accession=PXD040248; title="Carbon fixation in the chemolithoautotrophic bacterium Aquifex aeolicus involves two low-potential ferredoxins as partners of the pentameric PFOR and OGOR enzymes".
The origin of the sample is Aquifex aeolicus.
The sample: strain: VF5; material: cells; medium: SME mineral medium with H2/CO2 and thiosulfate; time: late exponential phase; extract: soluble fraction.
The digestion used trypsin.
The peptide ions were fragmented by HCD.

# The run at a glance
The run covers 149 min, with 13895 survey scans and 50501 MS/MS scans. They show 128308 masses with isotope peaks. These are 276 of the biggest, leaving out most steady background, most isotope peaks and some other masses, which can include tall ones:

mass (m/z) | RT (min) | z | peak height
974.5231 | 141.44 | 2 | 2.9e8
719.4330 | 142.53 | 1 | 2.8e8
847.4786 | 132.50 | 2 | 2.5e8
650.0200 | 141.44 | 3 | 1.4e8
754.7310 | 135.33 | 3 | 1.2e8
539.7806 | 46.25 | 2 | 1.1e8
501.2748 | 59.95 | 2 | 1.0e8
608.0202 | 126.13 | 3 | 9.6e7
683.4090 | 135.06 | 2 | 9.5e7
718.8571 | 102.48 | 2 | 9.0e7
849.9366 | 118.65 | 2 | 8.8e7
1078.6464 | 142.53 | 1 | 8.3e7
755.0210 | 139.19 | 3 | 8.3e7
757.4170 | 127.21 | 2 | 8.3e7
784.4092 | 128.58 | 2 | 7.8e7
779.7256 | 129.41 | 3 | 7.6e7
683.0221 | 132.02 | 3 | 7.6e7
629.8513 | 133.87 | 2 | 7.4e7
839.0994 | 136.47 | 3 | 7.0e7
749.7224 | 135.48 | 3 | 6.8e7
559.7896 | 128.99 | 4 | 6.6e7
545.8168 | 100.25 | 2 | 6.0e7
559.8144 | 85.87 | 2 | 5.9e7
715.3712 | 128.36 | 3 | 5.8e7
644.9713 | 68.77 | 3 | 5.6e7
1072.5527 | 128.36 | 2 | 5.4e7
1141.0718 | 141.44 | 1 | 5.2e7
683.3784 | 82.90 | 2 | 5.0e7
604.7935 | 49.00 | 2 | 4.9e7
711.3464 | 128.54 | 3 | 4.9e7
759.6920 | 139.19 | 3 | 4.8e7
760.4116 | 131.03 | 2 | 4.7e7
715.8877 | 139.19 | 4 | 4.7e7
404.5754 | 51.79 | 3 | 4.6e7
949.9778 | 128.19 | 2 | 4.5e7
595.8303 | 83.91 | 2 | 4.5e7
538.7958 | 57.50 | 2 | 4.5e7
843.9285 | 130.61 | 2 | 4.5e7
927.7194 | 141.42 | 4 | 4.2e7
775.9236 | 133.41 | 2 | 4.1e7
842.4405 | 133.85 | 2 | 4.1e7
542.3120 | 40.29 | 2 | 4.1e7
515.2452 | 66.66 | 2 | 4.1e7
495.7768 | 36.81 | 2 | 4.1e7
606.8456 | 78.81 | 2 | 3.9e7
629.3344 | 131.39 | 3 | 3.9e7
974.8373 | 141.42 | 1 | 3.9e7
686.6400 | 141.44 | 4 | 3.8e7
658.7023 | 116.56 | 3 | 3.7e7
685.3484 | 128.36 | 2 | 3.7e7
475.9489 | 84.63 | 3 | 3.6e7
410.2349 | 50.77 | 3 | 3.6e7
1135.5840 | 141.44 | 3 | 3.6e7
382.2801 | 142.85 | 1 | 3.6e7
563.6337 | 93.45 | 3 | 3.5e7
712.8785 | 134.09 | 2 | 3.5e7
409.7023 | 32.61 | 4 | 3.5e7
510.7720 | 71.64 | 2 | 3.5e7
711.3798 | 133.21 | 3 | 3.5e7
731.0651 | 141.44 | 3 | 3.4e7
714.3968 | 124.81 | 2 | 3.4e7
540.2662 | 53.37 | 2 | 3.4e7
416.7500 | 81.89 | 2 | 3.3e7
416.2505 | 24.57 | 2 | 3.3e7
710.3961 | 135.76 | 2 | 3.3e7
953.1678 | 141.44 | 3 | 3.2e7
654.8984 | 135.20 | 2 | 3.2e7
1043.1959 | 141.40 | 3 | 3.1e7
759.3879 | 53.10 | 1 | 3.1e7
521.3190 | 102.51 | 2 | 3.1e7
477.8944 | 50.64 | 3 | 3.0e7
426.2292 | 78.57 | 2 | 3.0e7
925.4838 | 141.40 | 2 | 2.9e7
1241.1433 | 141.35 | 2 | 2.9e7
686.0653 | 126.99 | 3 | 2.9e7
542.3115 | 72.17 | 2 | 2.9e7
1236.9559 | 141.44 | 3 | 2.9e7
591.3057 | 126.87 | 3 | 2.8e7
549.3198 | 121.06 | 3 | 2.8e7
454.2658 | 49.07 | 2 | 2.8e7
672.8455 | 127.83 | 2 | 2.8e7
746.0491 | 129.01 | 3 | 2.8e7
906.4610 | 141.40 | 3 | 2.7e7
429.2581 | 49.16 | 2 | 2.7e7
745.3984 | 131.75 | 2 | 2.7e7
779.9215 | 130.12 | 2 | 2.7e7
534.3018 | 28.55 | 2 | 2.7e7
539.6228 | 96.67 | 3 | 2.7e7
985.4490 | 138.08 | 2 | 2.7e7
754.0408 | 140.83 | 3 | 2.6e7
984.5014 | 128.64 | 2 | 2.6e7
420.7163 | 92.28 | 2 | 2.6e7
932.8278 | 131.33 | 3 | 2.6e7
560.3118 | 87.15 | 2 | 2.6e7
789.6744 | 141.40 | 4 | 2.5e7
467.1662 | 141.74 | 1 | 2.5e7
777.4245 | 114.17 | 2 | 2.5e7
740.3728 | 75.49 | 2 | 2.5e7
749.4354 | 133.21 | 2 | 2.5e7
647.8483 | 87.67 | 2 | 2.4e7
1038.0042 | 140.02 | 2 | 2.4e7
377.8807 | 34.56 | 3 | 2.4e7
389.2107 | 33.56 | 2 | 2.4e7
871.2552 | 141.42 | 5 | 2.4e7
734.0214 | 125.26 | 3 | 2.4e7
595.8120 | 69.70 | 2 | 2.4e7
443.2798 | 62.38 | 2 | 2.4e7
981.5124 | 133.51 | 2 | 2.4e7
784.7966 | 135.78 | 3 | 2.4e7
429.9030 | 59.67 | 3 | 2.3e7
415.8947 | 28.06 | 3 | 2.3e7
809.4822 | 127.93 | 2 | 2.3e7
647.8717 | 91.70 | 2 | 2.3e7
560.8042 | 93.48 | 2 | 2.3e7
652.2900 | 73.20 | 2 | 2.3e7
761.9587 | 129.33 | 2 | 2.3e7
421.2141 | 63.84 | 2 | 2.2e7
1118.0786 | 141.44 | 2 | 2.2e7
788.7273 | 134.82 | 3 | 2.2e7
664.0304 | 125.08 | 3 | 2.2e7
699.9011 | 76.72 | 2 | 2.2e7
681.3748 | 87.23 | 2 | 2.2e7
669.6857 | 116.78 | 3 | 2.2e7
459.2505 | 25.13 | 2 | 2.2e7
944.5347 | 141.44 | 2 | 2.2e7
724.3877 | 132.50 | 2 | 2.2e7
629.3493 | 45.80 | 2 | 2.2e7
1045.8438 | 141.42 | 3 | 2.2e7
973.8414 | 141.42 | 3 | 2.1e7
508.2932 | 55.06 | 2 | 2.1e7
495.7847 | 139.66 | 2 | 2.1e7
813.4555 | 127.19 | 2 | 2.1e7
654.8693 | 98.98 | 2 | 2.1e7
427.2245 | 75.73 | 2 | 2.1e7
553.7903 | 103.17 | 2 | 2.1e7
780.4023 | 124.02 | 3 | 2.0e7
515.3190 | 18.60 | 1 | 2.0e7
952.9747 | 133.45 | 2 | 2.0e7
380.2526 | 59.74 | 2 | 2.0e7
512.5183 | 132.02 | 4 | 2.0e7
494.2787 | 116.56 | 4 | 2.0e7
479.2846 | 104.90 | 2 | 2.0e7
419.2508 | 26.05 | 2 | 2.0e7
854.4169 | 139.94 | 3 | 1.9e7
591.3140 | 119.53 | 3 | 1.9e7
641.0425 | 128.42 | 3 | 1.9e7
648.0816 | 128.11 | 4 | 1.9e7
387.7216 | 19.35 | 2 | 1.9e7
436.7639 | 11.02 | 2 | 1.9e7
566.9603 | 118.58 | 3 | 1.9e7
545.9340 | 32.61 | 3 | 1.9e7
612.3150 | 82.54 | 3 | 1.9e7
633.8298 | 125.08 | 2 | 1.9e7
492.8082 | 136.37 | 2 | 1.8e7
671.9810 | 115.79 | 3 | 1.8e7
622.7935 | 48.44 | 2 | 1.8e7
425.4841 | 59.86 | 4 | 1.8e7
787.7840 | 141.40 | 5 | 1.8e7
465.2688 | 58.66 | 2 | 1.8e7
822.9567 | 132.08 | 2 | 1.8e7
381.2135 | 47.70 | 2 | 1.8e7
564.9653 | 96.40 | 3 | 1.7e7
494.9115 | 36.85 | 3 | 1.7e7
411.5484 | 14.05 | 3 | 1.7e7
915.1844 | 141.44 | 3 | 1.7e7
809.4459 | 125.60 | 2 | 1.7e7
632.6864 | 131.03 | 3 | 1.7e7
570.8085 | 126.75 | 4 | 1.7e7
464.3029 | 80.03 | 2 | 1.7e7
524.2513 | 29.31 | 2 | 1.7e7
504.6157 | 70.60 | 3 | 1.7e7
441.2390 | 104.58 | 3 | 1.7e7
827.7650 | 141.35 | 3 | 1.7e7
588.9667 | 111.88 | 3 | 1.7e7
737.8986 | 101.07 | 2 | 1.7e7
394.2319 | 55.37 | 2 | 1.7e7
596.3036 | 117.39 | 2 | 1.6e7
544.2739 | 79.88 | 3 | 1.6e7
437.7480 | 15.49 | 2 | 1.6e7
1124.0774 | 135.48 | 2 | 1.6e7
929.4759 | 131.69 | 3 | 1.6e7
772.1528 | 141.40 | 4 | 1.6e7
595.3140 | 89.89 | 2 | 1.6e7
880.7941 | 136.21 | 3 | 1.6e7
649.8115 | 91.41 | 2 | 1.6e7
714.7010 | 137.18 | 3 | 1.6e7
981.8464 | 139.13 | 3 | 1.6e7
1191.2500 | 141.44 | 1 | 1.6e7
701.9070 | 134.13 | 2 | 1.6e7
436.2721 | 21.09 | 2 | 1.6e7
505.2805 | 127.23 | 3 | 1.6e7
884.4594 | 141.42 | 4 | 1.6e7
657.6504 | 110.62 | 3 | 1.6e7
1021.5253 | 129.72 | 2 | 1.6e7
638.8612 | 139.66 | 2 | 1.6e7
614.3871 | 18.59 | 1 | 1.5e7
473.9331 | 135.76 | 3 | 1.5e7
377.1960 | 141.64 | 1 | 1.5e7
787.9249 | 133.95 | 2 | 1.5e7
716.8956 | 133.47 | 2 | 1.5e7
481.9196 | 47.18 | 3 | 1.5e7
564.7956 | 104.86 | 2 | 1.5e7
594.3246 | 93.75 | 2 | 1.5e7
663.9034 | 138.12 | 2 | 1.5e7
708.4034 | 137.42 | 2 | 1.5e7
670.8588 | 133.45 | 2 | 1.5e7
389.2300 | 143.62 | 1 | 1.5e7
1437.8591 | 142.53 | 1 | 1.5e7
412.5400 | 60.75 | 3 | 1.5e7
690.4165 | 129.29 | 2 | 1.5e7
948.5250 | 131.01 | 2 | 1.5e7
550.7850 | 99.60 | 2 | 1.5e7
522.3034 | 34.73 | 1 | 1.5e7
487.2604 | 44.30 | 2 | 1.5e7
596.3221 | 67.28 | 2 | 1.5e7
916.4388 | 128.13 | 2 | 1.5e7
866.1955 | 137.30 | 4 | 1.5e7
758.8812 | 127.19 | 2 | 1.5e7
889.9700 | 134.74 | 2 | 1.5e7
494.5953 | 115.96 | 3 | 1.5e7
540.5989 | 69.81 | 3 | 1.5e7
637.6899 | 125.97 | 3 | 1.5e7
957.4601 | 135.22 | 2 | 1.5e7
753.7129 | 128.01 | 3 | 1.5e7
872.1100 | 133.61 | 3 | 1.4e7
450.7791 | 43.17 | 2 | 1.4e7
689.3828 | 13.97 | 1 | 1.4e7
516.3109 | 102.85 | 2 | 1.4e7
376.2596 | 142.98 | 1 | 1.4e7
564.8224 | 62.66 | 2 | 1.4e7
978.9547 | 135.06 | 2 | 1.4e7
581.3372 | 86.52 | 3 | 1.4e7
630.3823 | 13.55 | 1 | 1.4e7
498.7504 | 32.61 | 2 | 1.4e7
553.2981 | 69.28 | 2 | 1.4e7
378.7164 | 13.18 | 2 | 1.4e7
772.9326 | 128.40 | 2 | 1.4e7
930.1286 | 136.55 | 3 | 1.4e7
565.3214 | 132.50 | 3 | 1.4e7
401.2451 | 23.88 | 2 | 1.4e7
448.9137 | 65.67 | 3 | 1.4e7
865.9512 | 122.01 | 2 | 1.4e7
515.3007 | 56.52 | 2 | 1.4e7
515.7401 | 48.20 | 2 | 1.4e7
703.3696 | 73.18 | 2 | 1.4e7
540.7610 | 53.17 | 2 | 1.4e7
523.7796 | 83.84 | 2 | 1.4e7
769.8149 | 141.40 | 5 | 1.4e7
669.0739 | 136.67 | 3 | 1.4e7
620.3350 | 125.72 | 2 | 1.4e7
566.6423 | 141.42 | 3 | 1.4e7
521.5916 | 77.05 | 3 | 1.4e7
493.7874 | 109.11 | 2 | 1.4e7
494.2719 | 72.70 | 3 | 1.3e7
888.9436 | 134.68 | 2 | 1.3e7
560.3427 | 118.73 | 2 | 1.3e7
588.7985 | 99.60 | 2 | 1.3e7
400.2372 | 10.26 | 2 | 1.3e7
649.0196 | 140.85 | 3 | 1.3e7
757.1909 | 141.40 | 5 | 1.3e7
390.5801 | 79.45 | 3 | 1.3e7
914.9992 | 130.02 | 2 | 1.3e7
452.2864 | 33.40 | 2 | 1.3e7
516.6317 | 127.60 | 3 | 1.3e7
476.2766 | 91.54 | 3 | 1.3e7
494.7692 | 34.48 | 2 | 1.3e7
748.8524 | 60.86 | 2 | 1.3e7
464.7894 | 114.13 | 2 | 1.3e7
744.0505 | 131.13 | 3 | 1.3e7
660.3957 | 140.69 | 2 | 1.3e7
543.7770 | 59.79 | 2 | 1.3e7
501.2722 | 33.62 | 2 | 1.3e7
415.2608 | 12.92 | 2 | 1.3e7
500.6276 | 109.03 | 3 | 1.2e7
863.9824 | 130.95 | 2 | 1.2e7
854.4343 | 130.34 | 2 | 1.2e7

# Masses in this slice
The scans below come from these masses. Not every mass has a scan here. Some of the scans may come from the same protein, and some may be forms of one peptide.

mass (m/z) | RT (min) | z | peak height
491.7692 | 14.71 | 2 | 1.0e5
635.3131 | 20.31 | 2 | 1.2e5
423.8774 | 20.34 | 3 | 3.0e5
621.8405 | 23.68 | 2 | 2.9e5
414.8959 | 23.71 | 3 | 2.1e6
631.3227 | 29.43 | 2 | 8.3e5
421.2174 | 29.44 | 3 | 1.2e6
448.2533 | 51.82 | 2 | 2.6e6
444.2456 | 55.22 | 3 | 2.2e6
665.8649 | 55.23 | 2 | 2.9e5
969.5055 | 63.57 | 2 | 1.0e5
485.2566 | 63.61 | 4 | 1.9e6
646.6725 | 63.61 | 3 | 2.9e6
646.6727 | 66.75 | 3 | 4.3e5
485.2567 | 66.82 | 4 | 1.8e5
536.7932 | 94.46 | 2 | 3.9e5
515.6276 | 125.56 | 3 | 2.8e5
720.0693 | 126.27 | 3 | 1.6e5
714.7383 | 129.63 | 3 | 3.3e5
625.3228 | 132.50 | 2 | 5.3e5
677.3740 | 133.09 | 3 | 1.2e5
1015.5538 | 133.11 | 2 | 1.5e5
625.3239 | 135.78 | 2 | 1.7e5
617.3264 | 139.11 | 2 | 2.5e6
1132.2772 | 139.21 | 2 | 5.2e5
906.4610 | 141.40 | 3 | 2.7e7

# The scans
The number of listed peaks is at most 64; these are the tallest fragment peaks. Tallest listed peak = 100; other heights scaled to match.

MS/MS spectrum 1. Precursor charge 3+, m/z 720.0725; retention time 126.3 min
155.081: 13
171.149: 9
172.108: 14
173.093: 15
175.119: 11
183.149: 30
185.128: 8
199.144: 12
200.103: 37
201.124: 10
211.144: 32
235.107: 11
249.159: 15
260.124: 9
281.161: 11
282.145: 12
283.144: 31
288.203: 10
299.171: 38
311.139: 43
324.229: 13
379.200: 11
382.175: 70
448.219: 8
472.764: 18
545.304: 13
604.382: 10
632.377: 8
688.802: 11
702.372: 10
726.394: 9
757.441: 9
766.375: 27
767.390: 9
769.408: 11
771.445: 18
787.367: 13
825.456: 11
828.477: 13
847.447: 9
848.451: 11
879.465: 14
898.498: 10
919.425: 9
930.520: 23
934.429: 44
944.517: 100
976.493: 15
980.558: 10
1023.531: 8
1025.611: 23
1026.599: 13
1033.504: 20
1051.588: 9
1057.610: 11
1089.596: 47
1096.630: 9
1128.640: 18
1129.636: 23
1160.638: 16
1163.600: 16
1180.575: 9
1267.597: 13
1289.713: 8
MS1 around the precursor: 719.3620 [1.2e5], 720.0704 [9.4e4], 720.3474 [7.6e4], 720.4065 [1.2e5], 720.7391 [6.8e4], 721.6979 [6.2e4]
Peak annotations: 766.38 (y7), 879.47 (y8 +I), 1089.60 (y10 +PL), 545.30 (y10++), 1160.64 (y11 +A), 825.46 (y15++), 930.52 (y17++ +PL), 200.10 (b2 +QA), 299.17 (b3 +V), 1096.63 (y11-CH4SO), 281.16 (b3-H2O), 282.15 (b3-NH3), 379.20 (b4-NH3), 604.38 (b6-H2O), 980.56 (b9-H2O), 1051.59 (b10-H2O), 172.11 (a2), 324.23 (int. PLI), 448.22 (int. FTQA)
Possible sequences:
  QAVPLIFTQAPLIGTGM(+15.99)EKK	90%

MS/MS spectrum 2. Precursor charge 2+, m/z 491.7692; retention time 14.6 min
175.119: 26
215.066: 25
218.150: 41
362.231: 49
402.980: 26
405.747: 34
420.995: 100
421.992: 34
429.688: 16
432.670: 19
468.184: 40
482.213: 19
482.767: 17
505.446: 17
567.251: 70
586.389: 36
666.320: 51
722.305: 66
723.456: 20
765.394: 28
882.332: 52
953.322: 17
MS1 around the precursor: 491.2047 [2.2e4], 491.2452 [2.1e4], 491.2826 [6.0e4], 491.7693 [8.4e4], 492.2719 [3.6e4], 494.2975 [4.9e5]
Peak annotations: 218.15 (y2 +AK), 586.39 (y6), 723.46 (y7 +H), 362.23 (y7++), 405.75 (y8++ +S), 468.18 (b4), 567.25 (b5 +V), 666.32 (b6 +V), 765.39 (b7 +V), 482.77 (prec-H2O++)
Possible sequences:
  D(+57.02)SHAVVVAK	75%
  (+57.02)-DSHAVVVAK	15%
Positional isomers that this scan does not fully resolve.

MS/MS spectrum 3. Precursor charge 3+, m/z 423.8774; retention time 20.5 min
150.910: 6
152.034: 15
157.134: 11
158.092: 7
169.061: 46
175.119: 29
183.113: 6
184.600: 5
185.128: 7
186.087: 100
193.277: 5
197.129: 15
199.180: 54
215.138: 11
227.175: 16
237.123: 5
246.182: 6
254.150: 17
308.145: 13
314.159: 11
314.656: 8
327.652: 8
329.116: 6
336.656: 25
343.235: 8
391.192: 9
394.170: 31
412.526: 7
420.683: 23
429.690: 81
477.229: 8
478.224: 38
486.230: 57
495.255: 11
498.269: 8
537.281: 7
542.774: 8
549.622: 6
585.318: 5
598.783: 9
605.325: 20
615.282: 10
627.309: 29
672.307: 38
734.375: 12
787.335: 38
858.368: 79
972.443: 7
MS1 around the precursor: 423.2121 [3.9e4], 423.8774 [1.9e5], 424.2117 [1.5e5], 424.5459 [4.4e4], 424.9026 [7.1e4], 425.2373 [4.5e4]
Peak annotations: 175.12 (y1 +R), 391.19 (y3 +TD), 478.22 (y4 +S), 615.28 (y5 +H), 308.15 (y5++), 672.31 (y6 +G), 336.66 (y6++), 787.34 (y7 +D), 394.17 (y7++), 858.37 (y8 +A), 429.69 (y8++), 486.23 (y9++ +I), 542.77 (y10++ +I), 186.09 (b2 +GQ), 327.65 (y6-H2O++), 420.68 (y8-H2O++), 477.23 (y9-H2O++), 169.06 (b2-NH3), 158.09 (a2), 157.13 (int. IA-CO), 185.13 (int. IA), 199.18 (int. II-CO), 227.18 (int. II)
Possible sequences:
  GQIIADGHSTDR	99%

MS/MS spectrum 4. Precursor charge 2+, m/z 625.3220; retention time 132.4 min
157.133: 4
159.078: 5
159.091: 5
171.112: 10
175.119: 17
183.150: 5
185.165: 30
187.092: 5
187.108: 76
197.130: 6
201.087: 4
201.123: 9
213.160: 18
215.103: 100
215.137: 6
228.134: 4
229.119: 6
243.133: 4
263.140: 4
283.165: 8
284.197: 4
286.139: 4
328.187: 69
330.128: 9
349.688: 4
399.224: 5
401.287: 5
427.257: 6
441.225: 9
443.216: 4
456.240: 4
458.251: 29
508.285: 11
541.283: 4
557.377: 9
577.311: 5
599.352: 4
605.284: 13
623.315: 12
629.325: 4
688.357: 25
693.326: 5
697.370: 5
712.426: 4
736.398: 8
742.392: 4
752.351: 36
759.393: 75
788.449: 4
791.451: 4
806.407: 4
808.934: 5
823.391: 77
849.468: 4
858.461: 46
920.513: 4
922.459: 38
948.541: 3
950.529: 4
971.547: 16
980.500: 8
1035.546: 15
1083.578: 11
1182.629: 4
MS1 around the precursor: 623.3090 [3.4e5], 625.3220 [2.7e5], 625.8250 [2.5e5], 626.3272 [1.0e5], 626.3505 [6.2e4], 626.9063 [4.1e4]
Peak annotations: 175.12 (y1 +R), 458.25 (y3 +PW), 605.28 (y4 +M(+15.99)), 752.35 (y5 +F), 823.39 (y6 +A), 922.46 (y7 +V), 1035.55 (y8 +L), 215.10 (b2 +DV), 328.19 (b3 +L), 427.26 (b4 +V), 441.23 (y3-NH3), 688.36 (y5-CH4SO), 759.39 (y6-CH4SO), 858.46 (y7-CH4SO), 971.55 (y8-CH4SO), 187.11 (a2), 171.11 (int. VA), 185.17 (int. VL-CO), 213.16 (int. VL), 284.20 (int. LVA), 159.09 (Imm-W)
Possible sequences:
  DVLVAFM(+15.99)PWR	99%

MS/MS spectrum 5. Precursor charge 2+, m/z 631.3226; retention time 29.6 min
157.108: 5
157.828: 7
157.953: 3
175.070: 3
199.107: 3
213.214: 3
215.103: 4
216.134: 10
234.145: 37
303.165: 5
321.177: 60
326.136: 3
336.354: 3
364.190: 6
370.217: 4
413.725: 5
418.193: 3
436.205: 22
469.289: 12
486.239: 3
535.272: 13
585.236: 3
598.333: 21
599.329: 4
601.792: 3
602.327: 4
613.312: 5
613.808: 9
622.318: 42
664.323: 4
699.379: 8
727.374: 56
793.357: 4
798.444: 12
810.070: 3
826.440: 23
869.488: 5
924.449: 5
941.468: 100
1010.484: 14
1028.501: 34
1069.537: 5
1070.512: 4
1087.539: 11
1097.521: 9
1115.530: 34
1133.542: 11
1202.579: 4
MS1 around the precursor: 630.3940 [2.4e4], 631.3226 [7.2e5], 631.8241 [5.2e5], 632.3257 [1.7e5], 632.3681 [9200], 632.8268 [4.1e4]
Peak annotations: 234.15 (y2 +SK), 321.18 (y3 +S), 436.21 (y4 +D), 535.27 (y5 +V), 793.36 (y7 +EE), 370.22 (b4), 469.29 (b5 +V), 598.33 (b6 +E), 727.37 (b7 +E), 364.19 (b7++), 826.44 (b8 +V), 413.73 (b8++), 941.47 (b9 +D), 1028.50 (b10 +S), 1115.53 (b11 +S), 216.13 (y2-H2O), 303.17 (y3-H2O), 418.19 (y4-H2O), 924.45 (b9-NH3), 1010.48 (b10-H2O), 1097.52 (b11-H2O), 699.38 (a7), 798.44 (a8), 1087.54 (a11), 622.32 (prec-H2O++), 175.07 (int. SS), 215.10 (int. VD)
Possible sequences:
  RGGVVEEVDSSK	99%

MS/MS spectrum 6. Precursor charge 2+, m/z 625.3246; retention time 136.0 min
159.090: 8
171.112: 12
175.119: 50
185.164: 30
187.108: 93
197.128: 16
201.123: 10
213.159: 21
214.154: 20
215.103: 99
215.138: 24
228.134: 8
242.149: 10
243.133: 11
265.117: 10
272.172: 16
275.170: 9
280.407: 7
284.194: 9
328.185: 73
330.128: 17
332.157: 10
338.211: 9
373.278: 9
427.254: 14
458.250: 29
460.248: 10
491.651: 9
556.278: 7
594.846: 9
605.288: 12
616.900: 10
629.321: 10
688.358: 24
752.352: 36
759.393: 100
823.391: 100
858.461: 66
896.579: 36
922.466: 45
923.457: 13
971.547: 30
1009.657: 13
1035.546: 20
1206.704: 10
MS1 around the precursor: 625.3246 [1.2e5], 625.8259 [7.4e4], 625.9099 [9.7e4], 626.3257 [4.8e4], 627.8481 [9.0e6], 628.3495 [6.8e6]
Same precursor as scan 4, but 4 min later. The peaks in common include scan 4's b4, y1, y3, y4, y5, y6, y7 and y8.
Peak annotations: 175.12 (y1 +R), 458.25 (y3 +PW), 605.29 (y4 +M(+15.99)), 752.35 (y5 +F), 823.39 (y6 +A), 922.47 (y7 +V), 1035.55 (y8 +L), 215.10 (b2 +DV), 328.19 (b3 +L), 427.25 (b4 +V), 688.36 (y5-CH4SO), 759.39 (y6-CH4SO), 858.46 (y7-CH4SO), 971.55 (y8-CH4SO), 187.11 (a2), 171.11 (int. VA), 185.16 (int. VL-CO), 213.16 (int. VL), 284.19 (int. LVA), 159.09 (Imm-W)
Possible sequences:
  DVLVAFM(+15.99)PWR	99%

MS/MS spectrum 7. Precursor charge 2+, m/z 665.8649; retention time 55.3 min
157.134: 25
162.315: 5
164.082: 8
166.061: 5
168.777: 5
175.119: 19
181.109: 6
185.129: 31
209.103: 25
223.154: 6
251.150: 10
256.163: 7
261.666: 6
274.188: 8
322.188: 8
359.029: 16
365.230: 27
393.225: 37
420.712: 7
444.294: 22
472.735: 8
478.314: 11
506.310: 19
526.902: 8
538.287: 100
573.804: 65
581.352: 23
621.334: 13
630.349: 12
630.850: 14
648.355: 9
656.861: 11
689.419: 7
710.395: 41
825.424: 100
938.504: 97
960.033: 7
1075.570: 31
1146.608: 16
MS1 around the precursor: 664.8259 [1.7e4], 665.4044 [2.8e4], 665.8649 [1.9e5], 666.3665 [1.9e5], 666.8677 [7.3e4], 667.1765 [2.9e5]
Peak annotations: 175.12 (y1 +R), 274.19 (y2 +V), 444.29 (y4 +GI), 581.35 (y5 +H), 710.40 (y6 +E), 825.42 (y7 +D), 938.50 (y8 +L), 1075.57 (y9 +H), 538.29 (y9++), 1146.61 (y10 +A), 573.80 (y10++), 630.35 (y11++ +L), 185.13 (b2 +AL), 256.16 (b3 +A), 393.23 (b4 +H), 506.31 (b5 +L), 621.33 (b6 +D), 472.74 (b9++ +EHG), 157.13 (a2), 365.23 (a4), 478.31 (a5), 656.86 (prec-H2O++), 181.11 (int. AH-CO), 209.10 (int. AH), 223.15 (int. HL-CO), 251.15 (int. HL), 322.19 (int. LAH), 630.85 (y11++ isotope)
Possible sequences:
  ALAHLDEHGIVR	99%

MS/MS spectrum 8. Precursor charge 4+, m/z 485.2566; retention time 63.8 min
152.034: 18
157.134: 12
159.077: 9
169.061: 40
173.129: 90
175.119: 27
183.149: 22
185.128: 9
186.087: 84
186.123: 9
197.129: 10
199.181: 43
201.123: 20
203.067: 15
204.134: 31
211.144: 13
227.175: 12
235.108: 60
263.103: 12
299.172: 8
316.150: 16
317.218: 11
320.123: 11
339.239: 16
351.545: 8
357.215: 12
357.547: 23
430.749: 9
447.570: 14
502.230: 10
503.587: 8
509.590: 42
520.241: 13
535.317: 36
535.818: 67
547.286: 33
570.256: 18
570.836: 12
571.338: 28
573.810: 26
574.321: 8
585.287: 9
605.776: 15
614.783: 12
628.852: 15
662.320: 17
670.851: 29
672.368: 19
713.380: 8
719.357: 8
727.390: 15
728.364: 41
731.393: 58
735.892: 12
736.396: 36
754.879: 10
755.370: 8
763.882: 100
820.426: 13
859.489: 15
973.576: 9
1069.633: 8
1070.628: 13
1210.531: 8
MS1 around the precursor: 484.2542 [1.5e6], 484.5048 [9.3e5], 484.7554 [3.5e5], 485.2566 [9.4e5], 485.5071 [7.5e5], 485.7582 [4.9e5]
Compared with scan 3, this peptide measures about 668.39 Da heavier. Recurring here: scan 3's b2. Moved by the same mass, divided by the ion's charge: that scan's y6++ to 670.85 (y13++ here), y7++ to 728.36 (y14++ here), y8++ to 763.88 (y15++ here), y9++ to 820.43 (y16++ here).
Peak annotations: 204.13 (y2 +GK), 317.22 (y3 +L), 573.81 (y11++), 670.85 (y13++ +GH), 447.57 (y13+++), 728.36 (y14++ +D), 763.88 (y15++ +A), 509.59 (y15+++), 820.43 (y16++ +I), 547.29 (y16+++), 186.09 (b2 +GQ), 299.17 (b3 +I), 186.12 (y2-H2O), 719.36 (y14-H2O++), 754.88 (y15-H2O++), 755.37 (y15-NH3++), 169.06 (b2-NH3)
Possible sequences:
  GQIIADGHSTDRGELALGK	90%
Likely interfering peptide: TVDFGASDAPLKPEETKK/4 at m/z 484.00, with 201.12 (b2), 316.15 (b3), 520.24 (b5), 731.39 (y6), 859.49 (y7), 1069.63 (y9)

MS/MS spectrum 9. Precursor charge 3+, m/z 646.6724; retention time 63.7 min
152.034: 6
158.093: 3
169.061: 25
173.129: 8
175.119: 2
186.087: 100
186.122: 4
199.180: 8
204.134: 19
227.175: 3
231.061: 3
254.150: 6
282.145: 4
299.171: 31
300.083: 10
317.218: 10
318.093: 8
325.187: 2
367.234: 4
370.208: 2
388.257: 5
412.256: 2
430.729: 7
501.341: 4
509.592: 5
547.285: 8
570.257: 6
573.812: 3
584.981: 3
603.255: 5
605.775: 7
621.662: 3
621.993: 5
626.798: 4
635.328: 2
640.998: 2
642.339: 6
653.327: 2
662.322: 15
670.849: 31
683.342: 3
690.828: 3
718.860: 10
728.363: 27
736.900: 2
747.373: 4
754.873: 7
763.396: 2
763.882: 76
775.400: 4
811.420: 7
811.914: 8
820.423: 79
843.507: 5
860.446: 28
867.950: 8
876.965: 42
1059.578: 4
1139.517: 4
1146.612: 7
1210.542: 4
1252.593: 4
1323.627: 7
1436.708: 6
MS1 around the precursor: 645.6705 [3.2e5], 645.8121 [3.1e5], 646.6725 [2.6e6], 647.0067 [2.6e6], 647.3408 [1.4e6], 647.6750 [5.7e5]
Same neutral mass as scan 8, in a different charge state and at about the same time. Shared peaks include that scan's y2, y3, y11++, y13++, y14++, y15++, y16++ and y16+++.
Peak annotations: 204.13 (y2 +GK), 317.22 (y3 +L), 388.26 (y4 +A), 501.34 (y5 +L), 843.51 (y8 +RGE), 1059.58 (y10 +TD), 1146.61 (y11 +S), 573.81 (y11++), 642.34 (y12++ +H), 670.85 (y13++ +G), 728.36 (y14++ +D), 763.88 (y15++ +A), 820.42 (y16++ +I), 547.29 (y16+++), 876.97 (y17++ +I), 584.98 (y17+++), 186.09 (b2 +GQ), 299.17 (b3 +I), 412.26 (b4 +I), 867.95 (b17++), 186.12 (y2-H2O), 754.87 (y15-H2O++), 811.42 (y16-H2O++), 811.91 (y16-NH3++), 169.06 (b2-NH3), 282.15 (b3-NH3), 158.09 (a2), 641.00 (prec-NH3+++), 199.18 (int. II-CO), 227.18 (int. II)
Possible sequences:
  GQIIADGHSTDRGELALGK	99%

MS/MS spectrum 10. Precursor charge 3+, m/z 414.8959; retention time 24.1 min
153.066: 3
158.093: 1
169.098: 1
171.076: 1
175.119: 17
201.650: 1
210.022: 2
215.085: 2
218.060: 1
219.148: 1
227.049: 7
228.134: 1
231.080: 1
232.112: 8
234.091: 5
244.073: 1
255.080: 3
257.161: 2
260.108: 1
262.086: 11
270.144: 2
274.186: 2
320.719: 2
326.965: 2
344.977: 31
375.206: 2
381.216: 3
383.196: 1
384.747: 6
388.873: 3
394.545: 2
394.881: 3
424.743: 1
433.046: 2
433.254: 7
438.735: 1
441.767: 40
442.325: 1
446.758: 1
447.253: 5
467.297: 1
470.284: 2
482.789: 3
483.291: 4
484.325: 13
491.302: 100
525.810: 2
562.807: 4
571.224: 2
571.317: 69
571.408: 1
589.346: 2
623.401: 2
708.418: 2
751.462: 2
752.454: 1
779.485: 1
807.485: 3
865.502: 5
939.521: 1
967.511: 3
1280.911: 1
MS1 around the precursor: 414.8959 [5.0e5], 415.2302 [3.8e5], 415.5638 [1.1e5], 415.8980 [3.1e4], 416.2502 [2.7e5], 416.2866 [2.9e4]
Peak annotations: 175.12 (y1 +R), 274.19 (y2 +V), 484.33 (y4 +PI), 320.72 (y5++ +R), 384.75 (y6++ +Q), 441.77 (y7++ +N), 491.30 (y8++ +V), 571.32 (y9++ +C(+57.02)), 381.22 (y9+++), 262.09 (b2 +TC(+57.02)), 158.09 (y1-NH3), 257.16 (y2-NH3), 467.30 (y4-NH3), 623.40 (y5-NH3), 751.46 (y6-NH3), 865.50 (y7-NH3), 433.25 (y7-NH3++), 482.79 (y8-NH3++), 562.81 (y9-NH3++), 244.07 (b2-H2O), 234.09 (a2), 232.11 (int. C(+57.02)V-CO), 260.11 (int. C(+57.02)V), 483.29 (y8-NH3++ isotope)
Possible sequences:
  TC(+57.02)VNQRPIVR	50%
  TC(+57.02)VNQRPLVR	50%
These differ only by I and L, which have the same mass.

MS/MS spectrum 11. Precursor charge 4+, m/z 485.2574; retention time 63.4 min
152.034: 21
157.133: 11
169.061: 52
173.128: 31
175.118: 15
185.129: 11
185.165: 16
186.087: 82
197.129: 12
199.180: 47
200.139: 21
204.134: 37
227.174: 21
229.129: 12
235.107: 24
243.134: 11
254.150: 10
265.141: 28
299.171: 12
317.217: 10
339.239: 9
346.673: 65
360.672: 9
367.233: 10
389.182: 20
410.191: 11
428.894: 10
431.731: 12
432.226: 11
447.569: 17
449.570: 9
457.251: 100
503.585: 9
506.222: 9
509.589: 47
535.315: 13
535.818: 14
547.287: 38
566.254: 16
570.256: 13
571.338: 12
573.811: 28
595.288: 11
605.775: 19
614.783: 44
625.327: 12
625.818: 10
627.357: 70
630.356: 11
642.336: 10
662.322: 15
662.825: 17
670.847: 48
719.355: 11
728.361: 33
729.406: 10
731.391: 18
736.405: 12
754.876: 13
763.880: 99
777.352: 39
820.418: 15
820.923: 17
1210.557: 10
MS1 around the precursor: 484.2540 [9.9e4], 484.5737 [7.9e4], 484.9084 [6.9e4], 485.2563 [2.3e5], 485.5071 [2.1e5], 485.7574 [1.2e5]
Same precursor as scan 8 and at about the same time. The peaks in common include that scan's y11++, y13++, y13+++, y14++, y15++, y15+++, y16++ and y16+++.
Peak annotations: 204.13 (y2 +GK), 317.22 (y3 +L), 573.81 (y11++), 642.34 (y12++ +H), 670.85 (y13++ +G), 447.57 (y13+++), 728.36 (y14++ +D), 763.88 (y15++ +A), 509.59 (y15+++), 820.42 (y16++ +I), 547.29 (y16+++), 186.09 (b2 +GQ), 299.17 (b3 +I), 719.36 (y14-H2O++), 754.88 (y15-H2O++), 169.06 (b2-NH3), 820.92 (y16++ isotope)
Possible sequences:
  GQIIADGHSTDRGELALGK	99%

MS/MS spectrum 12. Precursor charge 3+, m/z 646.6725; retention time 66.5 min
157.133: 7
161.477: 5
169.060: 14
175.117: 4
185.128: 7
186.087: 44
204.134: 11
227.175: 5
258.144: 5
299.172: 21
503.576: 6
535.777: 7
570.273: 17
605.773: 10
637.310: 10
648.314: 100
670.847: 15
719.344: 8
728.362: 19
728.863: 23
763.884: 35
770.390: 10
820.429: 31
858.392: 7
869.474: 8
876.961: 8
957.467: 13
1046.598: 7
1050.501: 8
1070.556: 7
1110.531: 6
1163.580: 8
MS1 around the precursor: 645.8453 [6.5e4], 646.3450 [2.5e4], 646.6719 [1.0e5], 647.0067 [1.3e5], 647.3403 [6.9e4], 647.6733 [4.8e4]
The same precursor as scan 9, but 3 min later. Recurring here: that scan's b2, b3, y2, y13++, y14++, y15++, y16++ and y17++.
Peak annotations: 204.13 (y2 +GK), 670.85 (y13++), 728.36 (y14++ +D), 763.88 (y15++ +A), 820.43 (y16++ +I), 876.96 (y17++ +I), 186.09 (b2 +GQ), 299.17 (b3 +I), 719.34 (b14++), 169.06 (b2-NH3), 157.13 (int. IA-CO), 185.13 (int. IA), 227.18 (int. II), 728.86 (y14++ isotope)
Possible sequences:
  GQIIADGHSTDRGELALGK	90%

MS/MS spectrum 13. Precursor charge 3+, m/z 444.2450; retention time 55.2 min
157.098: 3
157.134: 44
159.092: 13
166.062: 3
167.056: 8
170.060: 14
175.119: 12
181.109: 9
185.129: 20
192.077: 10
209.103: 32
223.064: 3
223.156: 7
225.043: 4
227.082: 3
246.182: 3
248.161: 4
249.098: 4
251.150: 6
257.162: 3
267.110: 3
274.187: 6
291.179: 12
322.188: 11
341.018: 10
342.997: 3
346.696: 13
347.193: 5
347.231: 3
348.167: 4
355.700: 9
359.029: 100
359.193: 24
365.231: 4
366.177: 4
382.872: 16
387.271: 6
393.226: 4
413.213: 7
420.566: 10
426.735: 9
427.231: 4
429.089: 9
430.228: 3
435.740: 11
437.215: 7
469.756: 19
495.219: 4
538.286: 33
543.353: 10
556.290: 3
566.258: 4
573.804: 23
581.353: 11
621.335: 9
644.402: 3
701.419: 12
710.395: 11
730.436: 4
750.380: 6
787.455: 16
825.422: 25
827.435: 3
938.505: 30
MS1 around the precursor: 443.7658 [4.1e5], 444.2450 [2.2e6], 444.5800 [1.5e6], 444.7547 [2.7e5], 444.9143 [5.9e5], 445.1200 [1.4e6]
Same neutral mass as scan 7, at another charge and at about the same time. Recurring here: scan 7's y1, y2, y5, y6, y7, y8, y9++ and y10++.
Peak annotations: 175.12 (y1 +R), 274.19 (y2 +V), 387.27 (y3 +I), 581.35 (y5 +HG), 291.18 (y5++), 710.40 (y6 +E), 355.70 (y6++), 825.42 (y7 +D), 413.21 (y7++), 938.51 (y8 +L), 469.76 (y8++), 538.29 (y9++ +H), 359.19 (y9+++), 573.80 (y10++ +A), 382.87 (y10+++), 420.57 (y11+++ +L), 185.13 (b2 +AL), 393.23 (b4 +AH), 621.34 (b6 +LD), 750.38 (b7 +E), 257.16 (y2-NH3), 346.70 (y6-H2O++), 157.13 (a2), 365.23 (a4), 181.11 (int. AH-CO), 209.10 (int. AH), 223.16 (int. HL-CO), 249.10 (int. EH-H2O), 251.15 (int. HL), 267.11 (int. EH), 322.19 (int. LAH), 366.18 (int. HLD), 437.22 (int. AHLD), 495.22 (int. HLDE)
Possible sequences:
  ALAHLDEHGIVR	99%

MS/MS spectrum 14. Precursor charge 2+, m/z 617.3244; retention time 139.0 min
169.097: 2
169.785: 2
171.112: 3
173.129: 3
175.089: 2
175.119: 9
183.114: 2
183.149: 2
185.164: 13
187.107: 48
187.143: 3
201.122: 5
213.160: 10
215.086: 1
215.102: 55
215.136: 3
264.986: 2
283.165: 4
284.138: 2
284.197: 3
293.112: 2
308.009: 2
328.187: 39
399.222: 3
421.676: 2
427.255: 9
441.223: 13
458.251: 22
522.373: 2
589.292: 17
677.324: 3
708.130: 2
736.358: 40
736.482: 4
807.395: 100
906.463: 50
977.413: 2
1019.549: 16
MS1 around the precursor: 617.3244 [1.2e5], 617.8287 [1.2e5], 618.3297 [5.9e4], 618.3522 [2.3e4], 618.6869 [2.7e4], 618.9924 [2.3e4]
Relative to scan 4, the neutral mass is about 16.00 Da lighter. Recurring here: scan 4's b2, b3, b4, y1 and y3. Shifted by that mass: that scan's y4 to 589.29, y5 to 736.36, y6 to 807.40, y7 to 906.46, y8 to 1019.55.
Peak annotations: 175.12 (y1 +R), 458.25 (y3 +PW), 589.29 (y4 +M), 736.36 (y5 +F), 807.40 (y6 +A), 906.46 (y7 +V), 1019.55 (y8 +L), 215.10 (b2 +DV), 328.19 (b3 +L), 427.26 (b4 +V), 441.22 (y3-NH3), 187.11 (a2), 171.11 (int. VA), 185.16 (int. VL-CO), 213.16 (int. VL), 284.14 (int. PW), 284.20 (int. LVA)
Possible sequences:
  DVLVAFMPWR	99%

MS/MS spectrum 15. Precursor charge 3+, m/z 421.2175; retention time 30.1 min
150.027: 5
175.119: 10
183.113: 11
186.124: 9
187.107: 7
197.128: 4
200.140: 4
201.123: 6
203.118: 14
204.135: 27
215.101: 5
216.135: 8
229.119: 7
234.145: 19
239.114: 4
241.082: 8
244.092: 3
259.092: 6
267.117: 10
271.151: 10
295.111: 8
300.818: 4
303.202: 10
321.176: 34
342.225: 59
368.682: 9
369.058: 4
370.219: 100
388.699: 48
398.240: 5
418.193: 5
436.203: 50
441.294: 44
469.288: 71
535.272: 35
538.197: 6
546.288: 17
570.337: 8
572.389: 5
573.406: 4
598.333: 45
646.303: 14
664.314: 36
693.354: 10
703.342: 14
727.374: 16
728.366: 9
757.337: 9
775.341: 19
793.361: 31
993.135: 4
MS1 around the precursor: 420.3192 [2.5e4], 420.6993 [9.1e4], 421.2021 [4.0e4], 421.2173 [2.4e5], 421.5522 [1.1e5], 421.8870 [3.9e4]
Same neutral mass as scan 5, in a different charge state. Recurring here: scan 5's b5, b6, b7, y2, y3, y4, y5 and y7.
Peak annotations: 234.15 (y2 +SK), 321.18 (y3 +S), 436.20 (y4 +D), 535.27 (y5 +V), 664.31 (y6 +E), 793.36 (y7 +E), 271.15 (b3 +RGG), 370.22 (b4 +V), 469.29 (b5 +V), 598.33 (b6 +E), 727.37 (b7 +E), 216.14 (y2-H2O), 418.19 (y4-H2O), 646.30 (y6-H2O), 775.34 (y7-H2O), 342.23 (a4), 441.29 (a5), 570.34 (a6), 187.11 (int. VD-CO), 201.12 (int. VE-CO), 215.10 (int. VD), 229.12 (int. VE), 241.08 (int. EE-H2O), 259.09 (int. EE)
Possible sequences:
  RGGVVEEVDSSK	99%
Likely interfering peptide: M(+15.99)FNEVGK/2 at m/z 420.70, with 204.14 (y2), 295.11 (b2), 303.20 (y3), 538.20 (b4), 546.29 (y5), 693.35 (y6)

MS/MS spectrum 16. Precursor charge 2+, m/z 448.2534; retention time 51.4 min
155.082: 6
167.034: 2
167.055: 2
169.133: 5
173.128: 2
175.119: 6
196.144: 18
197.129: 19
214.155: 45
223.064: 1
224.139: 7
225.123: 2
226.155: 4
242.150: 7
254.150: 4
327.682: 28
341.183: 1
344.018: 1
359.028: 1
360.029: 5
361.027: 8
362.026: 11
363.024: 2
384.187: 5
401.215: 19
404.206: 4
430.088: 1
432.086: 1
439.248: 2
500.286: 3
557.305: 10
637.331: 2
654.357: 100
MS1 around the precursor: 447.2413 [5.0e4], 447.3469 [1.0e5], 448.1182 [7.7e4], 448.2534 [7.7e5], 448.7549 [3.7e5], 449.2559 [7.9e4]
Peak annotations: 175.12 (y1 +R), 401.22 (y3 +PE), 500.29 (y4 +V), 557.31 (y5 +G), 654.36 (y6 +P), 327.68 (y6++), 242.15 (b2 +QI), 384.19 (y3-NH3), 637.33 (y6-NH3), 224.14 (b2-H2O), 225.12 (b2-NH3), 214.16 (a2), 439.25 (prec-H2O++), 155.08 (int. PG), 169.13 (int. VP-CO), 197.13 (int. VP), 254.15 (int. PGV)
Possible sequences:
  QIPGVPER	99%

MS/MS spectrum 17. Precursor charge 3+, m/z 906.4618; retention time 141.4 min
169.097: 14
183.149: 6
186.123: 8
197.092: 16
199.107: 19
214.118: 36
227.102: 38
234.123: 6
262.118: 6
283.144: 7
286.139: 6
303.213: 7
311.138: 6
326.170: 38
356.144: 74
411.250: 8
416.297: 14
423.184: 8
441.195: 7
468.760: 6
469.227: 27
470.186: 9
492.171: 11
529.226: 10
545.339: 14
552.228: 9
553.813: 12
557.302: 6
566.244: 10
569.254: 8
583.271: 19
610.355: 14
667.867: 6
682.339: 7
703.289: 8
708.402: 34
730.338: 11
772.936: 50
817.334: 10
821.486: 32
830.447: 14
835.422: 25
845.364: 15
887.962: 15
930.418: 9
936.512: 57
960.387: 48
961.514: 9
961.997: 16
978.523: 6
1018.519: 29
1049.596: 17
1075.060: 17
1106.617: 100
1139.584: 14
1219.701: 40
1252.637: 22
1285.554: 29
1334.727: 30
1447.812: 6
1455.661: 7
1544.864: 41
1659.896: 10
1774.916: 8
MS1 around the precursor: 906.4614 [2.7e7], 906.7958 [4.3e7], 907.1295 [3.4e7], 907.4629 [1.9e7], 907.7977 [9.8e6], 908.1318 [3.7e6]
Peak annotations: 303.21 (y2 +RK), 416.30 (y3 +L), 545.34 (y4 +E), 708.40 (y5 +Y), 821.49 (y6 +I), 411.25 (y6++), 936.51 (y7 +D), 468.76 (y7++), 1049.60 (y8 +I), 1106.62 (y9 +G), 553.81 (y9++), 1219.70 (y10 +I), 610.36 (y10++), 1334.73 (y11 +D), 667.87 (y11++), 1447.81 (y12 +L), 1544.86 (y13 +P), 772.94 (y13++), 1659.90 (y14 +D), 830.45 (y14++), 1774.92 (y15 +D), 887.96 (y15++), 1018.52 (y17++ +NF), 1075.06 (y18++ +I), 1139.58 (y19++ +E), 1252.64 (y21++ +PE), 835.42 (y21+++), 214.12 (b2 +VN), 569.25 (b5 +PEE), 682.34 (b6 +I), 197.09 (b2-NH3), 423.18 (b4-NH3), 552.23 (b5-NH3), 186.12 (a2), 199.11 (int. PE-CO), 227.10 (int. PE), 234.12 (int. NF-CO), 262.12 (int. NF), 286.14 (int. DIG), 326.17 (int. DPL), 356.14 (int. PEE), 441.20 (int. DDPL), 469.23 (int. PEEI), 470.19 (int. NPEE), 492.17 (int. NFDD), 583.27 (int. PEEIN), 730.34 (int. PEEINF)
Possible sequences:
  VNPEEINFDDPLDIGIDIYELRK	99%

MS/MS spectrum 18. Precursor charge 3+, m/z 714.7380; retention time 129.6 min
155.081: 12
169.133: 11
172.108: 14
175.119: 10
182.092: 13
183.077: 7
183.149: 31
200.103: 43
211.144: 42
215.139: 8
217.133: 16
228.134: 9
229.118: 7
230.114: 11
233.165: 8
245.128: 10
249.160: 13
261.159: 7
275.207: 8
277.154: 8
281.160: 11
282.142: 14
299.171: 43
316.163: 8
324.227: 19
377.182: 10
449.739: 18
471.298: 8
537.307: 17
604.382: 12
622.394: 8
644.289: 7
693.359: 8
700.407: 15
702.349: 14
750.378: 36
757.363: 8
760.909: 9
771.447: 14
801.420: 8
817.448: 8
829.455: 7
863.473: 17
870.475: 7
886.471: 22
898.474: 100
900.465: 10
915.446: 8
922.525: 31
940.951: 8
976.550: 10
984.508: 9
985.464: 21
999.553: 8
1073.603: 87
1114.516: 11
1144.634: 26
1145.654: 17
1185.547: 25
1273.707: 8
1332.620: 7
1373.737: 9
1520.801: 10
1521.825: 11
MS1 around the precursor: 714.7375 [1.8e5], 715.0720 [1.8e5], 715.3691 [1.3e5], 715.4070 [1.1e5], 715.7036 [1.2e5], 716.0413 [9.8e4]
Against scan 1, this peptide measures about 16.00 Da lighter. Recurring here: that scan's b2 and b3. Shifted by that mass, divided by the ion's charge: scan 1's y7 to 750.38, y8 to 863.47, y10 to 1073.60, y10++ to 537.31, y11 to 1144.63.
Peak annotations: 275.21 (y2 +KK), 693.36 (y6), 750.38 (y7 +G), 863.47 (y8 +I), 976.55 (y9 +L), 1073.60 (y10 +P), 537.31 (y10++), 1144.63 (y11 +A), 1373.74 (y13 +TQ), 1520.80 (y14 +F), 760.91 (y14++), 817.45 (y15++ +I), 922.53 (y17++ +PL), 200.10 (b2 +QA), 299.17 (b3 +V), 622.39 (b6 +PLI), 182.09 (b2-H2O), 183.08 (b2-NH3), 281.16 (b3-H2O), 282.14 (b3-NH3), 604.38 (b6-H2O), 172.11 (a2), 183.15 (int. PL-CO), 211.14 (int. PL), 230.11 (int. TQ), 233.17 (int. IF-CO), 261.16 (int. IF), 324.23 (int. PLI), 377.18 (int. FTQ), 471.30 (int. PLIF), 700.41 (int. PLIFTQ)
Possible sequences:
  QAVPLIFTQAPLIGTGMEKK	99%

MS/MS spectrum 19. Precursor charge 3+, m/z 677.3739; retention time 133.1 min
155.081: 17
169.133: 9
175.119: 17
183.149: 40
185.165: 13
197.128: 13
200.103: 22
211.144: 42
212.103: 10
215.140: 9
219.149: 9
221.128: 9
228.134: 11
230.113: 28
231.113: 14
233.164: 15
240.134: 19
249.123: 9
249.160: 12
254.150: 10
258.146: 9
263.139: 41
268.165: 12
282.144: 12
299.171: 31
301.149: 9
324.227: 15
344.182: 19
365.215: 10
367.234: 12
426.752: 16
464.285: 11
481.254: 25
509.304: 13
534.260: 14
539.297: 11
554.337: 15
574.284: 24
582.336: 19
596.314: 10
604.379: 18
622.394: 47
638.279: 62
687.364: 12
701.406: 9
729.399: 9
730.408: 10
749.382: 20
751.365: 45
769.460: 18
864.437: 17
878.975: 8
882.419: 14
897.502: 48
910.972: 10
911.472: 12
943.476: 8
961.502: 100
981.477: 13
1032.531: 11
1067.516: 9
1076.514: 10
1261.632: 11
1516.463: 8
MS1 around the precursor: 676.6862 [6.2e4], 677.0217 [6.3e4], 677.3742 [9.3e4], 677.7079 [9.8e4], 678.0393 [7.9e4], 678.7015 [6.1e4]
Relative to scan 1, this peptide measures about 128.10 Da lighter. Recurring here: that scan's b2 and b3. Shifted by that mass, divided by the ion's charge: scan 1's y7 to 638.28 (y6 here), y8 to 751.37 (y7 here), y10 to 961.50 (y9 here), y10++ to 481.25 (y9++ here), y11 to 1032.53 (y10 here).
Peak annotations: 212.10 (y3++ +M(+15.99)EK), 638.28 (y6 +GTG), 751.37 (y7 +I), 864.44 (y8 +L), 961.50 (y9 +P), 481.25 (y9++), 1032.53 (y10 +A), 1261.63 (y12 +TQ), 200.10 (b2 +QA), 299.17 (b3 +V), 509.30 (b5 +PL), 622.39 (b6 +I), 769.46 (b7 +F), 258.15 (y2-H2O), 574.28 (y6-CH4SO), 687.36 (y7-CH4SO), 897.50 (y9-CH4SO), 282.14 (b3-NH3), 604.38 (b6-H2O), 268.17 (int. AVP), 301.15 (int. TQA), 324.23 (int. PLI)
Possible sequences:
  QAVPLIFTQAPLIGTGM(+15.99)EK	99%

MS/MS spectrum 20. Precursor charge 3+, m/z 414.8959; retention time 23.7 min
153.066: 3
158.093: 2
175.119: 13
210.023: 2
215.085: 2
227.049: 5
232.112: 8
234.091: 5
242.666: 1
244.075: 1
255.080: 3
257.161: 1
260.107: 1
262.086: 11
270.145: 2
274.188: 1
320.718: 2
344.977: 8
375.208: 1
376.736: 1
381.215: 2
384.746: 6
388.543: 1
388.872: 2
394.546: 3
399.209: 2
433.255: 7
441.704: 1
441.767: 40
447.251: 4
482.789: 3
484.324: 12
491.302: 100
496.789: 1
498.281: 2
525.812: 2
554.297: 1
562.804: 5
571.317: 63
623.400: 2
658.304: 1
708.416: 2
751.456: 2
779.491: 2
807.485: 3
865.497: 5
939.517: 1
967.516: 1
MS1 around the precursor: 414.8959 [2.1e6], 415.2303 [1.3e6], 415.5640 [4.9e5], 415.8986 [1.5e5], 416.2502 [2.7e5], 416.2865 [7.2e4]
Peak annotations: 175.12 (y1 +R), 274.19 (y2 +V), 484.32 (y4 +PI), 242.67 (y4++), 320.72 (y5++ +R), 384.75 (y6++ +Q), 441.77 (y7++ +N), 491.30 (y8++ +V), 571.32 (y9++ +C(+57.02)), 381.22 (y9+++), 262.09 (b2 +TC(+57.02)), 158.09 (y1-NH3), 257.16 (y2-NH3), 623.40 (y5-NH3), 751.46 (y6-NH3), 865.50 (y7-NH3), 433.26 (y7-NH3++), 482.79 (y8-NH3++), 562.80 (y9-NH3++), 244.08 (b2-H2O), 234.09 (a2), 232.11 (int. C(+57.02)V-CO), 260.11 (int. C(+57.02)V), 399.21 (int. NQR), 498.28 (int. VNQR)
Possible sequences:
  TC(+57.02)VNQRPIVR	50%
  TC(+57.02)VNQRPLVR	50%
These differ only by I and L, which have the same mass.

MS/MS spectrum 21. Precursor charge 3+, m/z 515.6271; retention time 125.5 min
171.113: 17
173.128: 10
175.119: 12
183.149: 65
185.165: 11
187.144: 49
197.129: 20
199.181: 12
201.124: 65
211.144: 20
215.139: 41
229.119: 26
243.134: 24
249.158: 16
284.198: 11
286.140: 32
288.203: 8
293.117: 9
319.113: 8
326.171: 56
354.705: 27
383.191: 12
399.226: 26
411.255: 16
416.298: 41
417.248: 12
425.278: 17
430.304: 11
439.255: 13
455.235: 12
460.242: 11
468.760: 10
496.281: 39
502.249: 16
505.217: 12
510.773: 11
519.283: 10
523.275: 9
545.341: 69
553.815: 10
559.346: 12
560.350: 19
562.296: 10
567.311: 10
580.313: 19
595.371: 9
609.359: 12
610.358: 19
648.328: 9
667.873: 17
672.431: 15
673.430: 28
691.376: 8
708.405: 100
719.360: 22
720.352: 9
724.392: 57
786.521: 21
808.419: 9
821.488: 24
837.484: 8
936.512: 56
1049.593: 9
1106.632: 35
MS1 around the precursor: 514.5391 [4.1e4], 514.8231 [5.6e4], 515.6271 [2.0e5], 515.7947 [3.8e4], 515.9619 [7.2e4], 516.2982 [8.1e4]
Against scan 17, this peptide measures about 1172.50 Da lighter. Shared peaks include that scan's y6++, y7, y7++, y8, y9, y9++, y10++ and y11++.
Peak annotations: 416.30 (y3 +LRK), 545.34 (y4 +E), 708.41 (y5 +Y), 354.71 (y5++), 821.49 (y6 +I), 411.26 (y6++), 936.51 (y7 +D), 468.76 (y7++), 1049.59 (y8 +I), 1106.63 (y9 +G), 553.82 (y9++), 610.36 (y10++ +I), 667.87 (y11++ +D), 211.14 (b2 +PL), 326.17 (b3 +D), 439.26 (b4 +I), 496.28 (b5 +G), 609.36 (b6 +I), 724.39 (b7 +D), 837.48 (b8 +I), 691.38 (y5-NH3), 460.24 (y7-NH3++), 183.15 (a2), 171.11 (int. IG), 201.12 (int. LD-CO), 215.14 (int. EL-CO), 229.12 (int. LD), 243.13 (int. EL), 284.20 (int. IGI), 286.14 (int. DIG), 399.23 (int. LDIG), 519.28 (int. IYEL), 562.30 (int. YELR)
Possible sequences:
  PLDIGIDIYELRK	99%

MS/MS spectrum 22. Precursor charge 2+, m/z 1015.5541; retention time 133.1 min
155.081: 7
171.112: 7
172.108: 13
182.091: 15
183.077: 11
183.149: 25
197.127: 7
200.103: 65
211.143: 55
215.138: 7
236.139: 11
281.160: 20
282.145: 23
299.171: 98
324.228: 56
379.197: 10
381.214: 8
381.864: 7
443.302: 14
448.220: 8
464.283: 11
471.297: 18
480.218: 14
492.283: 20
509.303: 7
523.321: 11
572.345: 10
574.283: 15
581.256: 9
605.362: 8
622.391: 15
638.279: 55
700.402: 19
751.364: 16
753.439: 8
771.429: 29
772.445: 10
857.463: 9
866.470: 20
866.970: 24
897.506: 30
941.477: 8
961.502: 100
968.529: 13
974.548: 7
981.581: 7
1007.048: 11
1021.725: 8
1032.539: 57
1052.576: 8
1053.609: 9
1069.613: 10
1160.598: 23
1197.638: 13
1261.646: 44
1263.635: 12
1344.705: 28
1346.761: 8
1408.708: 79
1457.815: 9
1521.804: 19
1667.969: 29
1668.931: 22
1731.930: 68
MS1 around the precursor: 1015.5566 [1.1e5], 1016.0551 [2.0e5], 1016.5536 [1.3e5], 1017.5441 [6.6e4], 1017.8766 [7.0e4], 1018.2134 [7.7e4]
Same neutral mass as scan 19, in a different charge state and at about the same time. Shared peaks include scan 19's b3, b5, b6, y6, y7, y9, y10 and y12.
Peak annotations: 581.26 (y5), 638.28 (y6 +G), 751.36 (y7 +I), 961.50 (y9 +PL), 1032.54 (y10 +A), 1160.60 (y11 +Q), 1261.65 (y12 +T), 1408.71 (y13 +F), 1521.80 (y14 +I), 1731.93 (y16 +PL), 866.47 (y16++), 200.10 (b2 +QA), 299.17 (b3 +V), 509.30 (b5 +PL), 622.39 (b6 +I), 1069.61 (b10), 574.28 (y6-CH4SO), 897.51 (y9-CH4SO), 1197.64 (y12-CH4SO), 857.46 (y16-H2O++), 182.09 (b2-H2O), 183.08 (b2-NH3), 281.16 (b3-H2O), 282.15 (b3-NH3), 379.20 (b4-NH3), 492.28 (b5-NH3), 605.36 (b6-NH3), 1052.58 (b10-NH3), 172.11 (a2), 1007.05 (prec-NH3++), 171.11 (int. AV), 183.15 (int. PL-CO), 197.13 (int. VP), 211.14 (int. PL), 324.23 (int. PLI), 448.22 (int. FTQA), 471.30 (int. PLIF), 572.35 (int. PLIFT), 700.40 (int. PLIFTQ), 866.97 (y16++ isotope)
Possible sequences:
  QAVPLIFTQAPLIGTGM(+15.99)EK	99%

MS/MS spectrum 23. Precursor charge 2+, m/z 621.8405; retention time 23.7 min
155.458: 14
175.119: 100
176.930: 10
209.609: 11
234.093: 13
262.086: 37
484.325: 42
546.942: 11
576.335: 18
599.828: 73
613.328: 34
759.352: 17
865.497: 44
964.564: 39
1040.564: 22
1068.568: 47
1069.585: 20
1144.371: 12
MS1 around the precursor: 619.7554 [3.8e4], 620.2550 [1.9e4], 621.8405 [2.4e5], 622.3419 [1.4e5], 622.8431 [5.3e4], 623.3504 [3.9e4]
Peak annotations: 175.12 (y1 +R), 484.33 (y4 +PIV), 262.09 (b2 +TC(+57.02)), 759.35 (b6), 1068.57 (b9 +PIV), 865.50 (y7-NH3), 964.56 (y8-NH3), 234.09 (a2), 1040.56 (a9), 613.33 (prec-NH3++)
Possible sequences:
  TC(+57.02)VNQRPIVR	45%
  TC(+57.02)VNQRPLVR	45%
These differ only by I and L, which have the same mass.

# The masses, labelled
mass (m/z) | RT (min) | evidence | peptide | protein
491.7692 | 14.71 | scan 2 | D(+57.02)SHAVVVAK (site uncertain) | rpoB
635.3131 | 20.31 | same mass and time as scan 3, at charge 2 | GQIIADGHSTDR | rpoB
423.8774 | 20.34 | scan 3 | GQIIADGHSTDR | rpoB
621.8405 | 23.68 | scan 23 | TC(+57.02)VNQRPIVR (I or L uncertain) | rpoB
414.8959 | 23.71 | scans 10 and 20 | TC(+57.02)VNQRPIVR (I or L uncertain) | rpoB
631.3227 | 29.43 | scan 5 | RGGVVEEVDSSK | rpoB
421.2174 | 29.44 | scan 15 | RGGVVEEVDSSK | rpoB
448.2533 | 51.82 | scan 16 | QIPGVPER | rpoB
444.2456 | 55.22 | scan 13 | ALAHLDEHGIVR | rpoB
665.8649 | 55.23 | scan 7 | ALAHLDEHGIVR | rpoB
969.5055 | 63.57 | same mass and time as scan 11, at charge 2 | GQIIADGHSTDRGELALGK | rpoB
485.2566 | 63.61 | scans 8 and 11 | GQIIADGHSTDRGELALGK | rpoB
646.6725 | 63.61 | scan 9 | GQIIADGHSTDRGELALGK | rpoB
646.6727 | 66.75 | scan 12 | GQIIADGHSTDRGELALGK | rpoB
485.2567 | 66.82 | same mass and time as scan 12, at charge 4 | GQIIADGHSTDRGELALGK | rpoB
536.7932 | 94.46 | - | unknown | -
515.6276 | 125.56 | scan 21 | PLDIGIDIYELRK | rpoB
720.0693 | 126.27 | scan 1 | QAVPLIFTQAPLIGTGM(+15.99)EKK | rpoB
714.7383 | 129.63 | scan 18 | QAVPLIFTQAPLIGTGMEKK | rpoB
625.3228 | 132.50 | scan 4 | DVLVAFM(+15.99)PWR | rpoB
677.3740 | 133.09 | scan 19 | QAVPLIFTQAPLIGTGM(+15.99)EK | rpoB
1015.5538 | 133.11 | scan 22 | QAVPLIFTQAPLIGTGM(+15.99)EK | rpoB
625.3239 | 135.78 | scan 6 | DVLVAFM(+15.99)PWR | rpoB
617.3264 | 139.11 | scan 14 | DVLVAFMPWR | rpoB
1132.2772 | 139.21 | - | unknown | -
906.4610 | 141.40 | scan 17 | VNPEEINFDDPLDIGIDIYELRK | rpoB

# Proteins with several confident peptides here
- Scans 1, 2, 3, 4, 5, 6, 7, 8, 9, 10, 11, 12, 13, 14, 15, 16, 17, 18, 19, 20, 21, 22 and 23: 12 peptides of DNA-directed RNA polymerase subunit beta (rpoB, O67762). These scans cover residues 769-788, 792-812, 817-839, 847-856, 864-892 and 937-956 of its 1468 residues.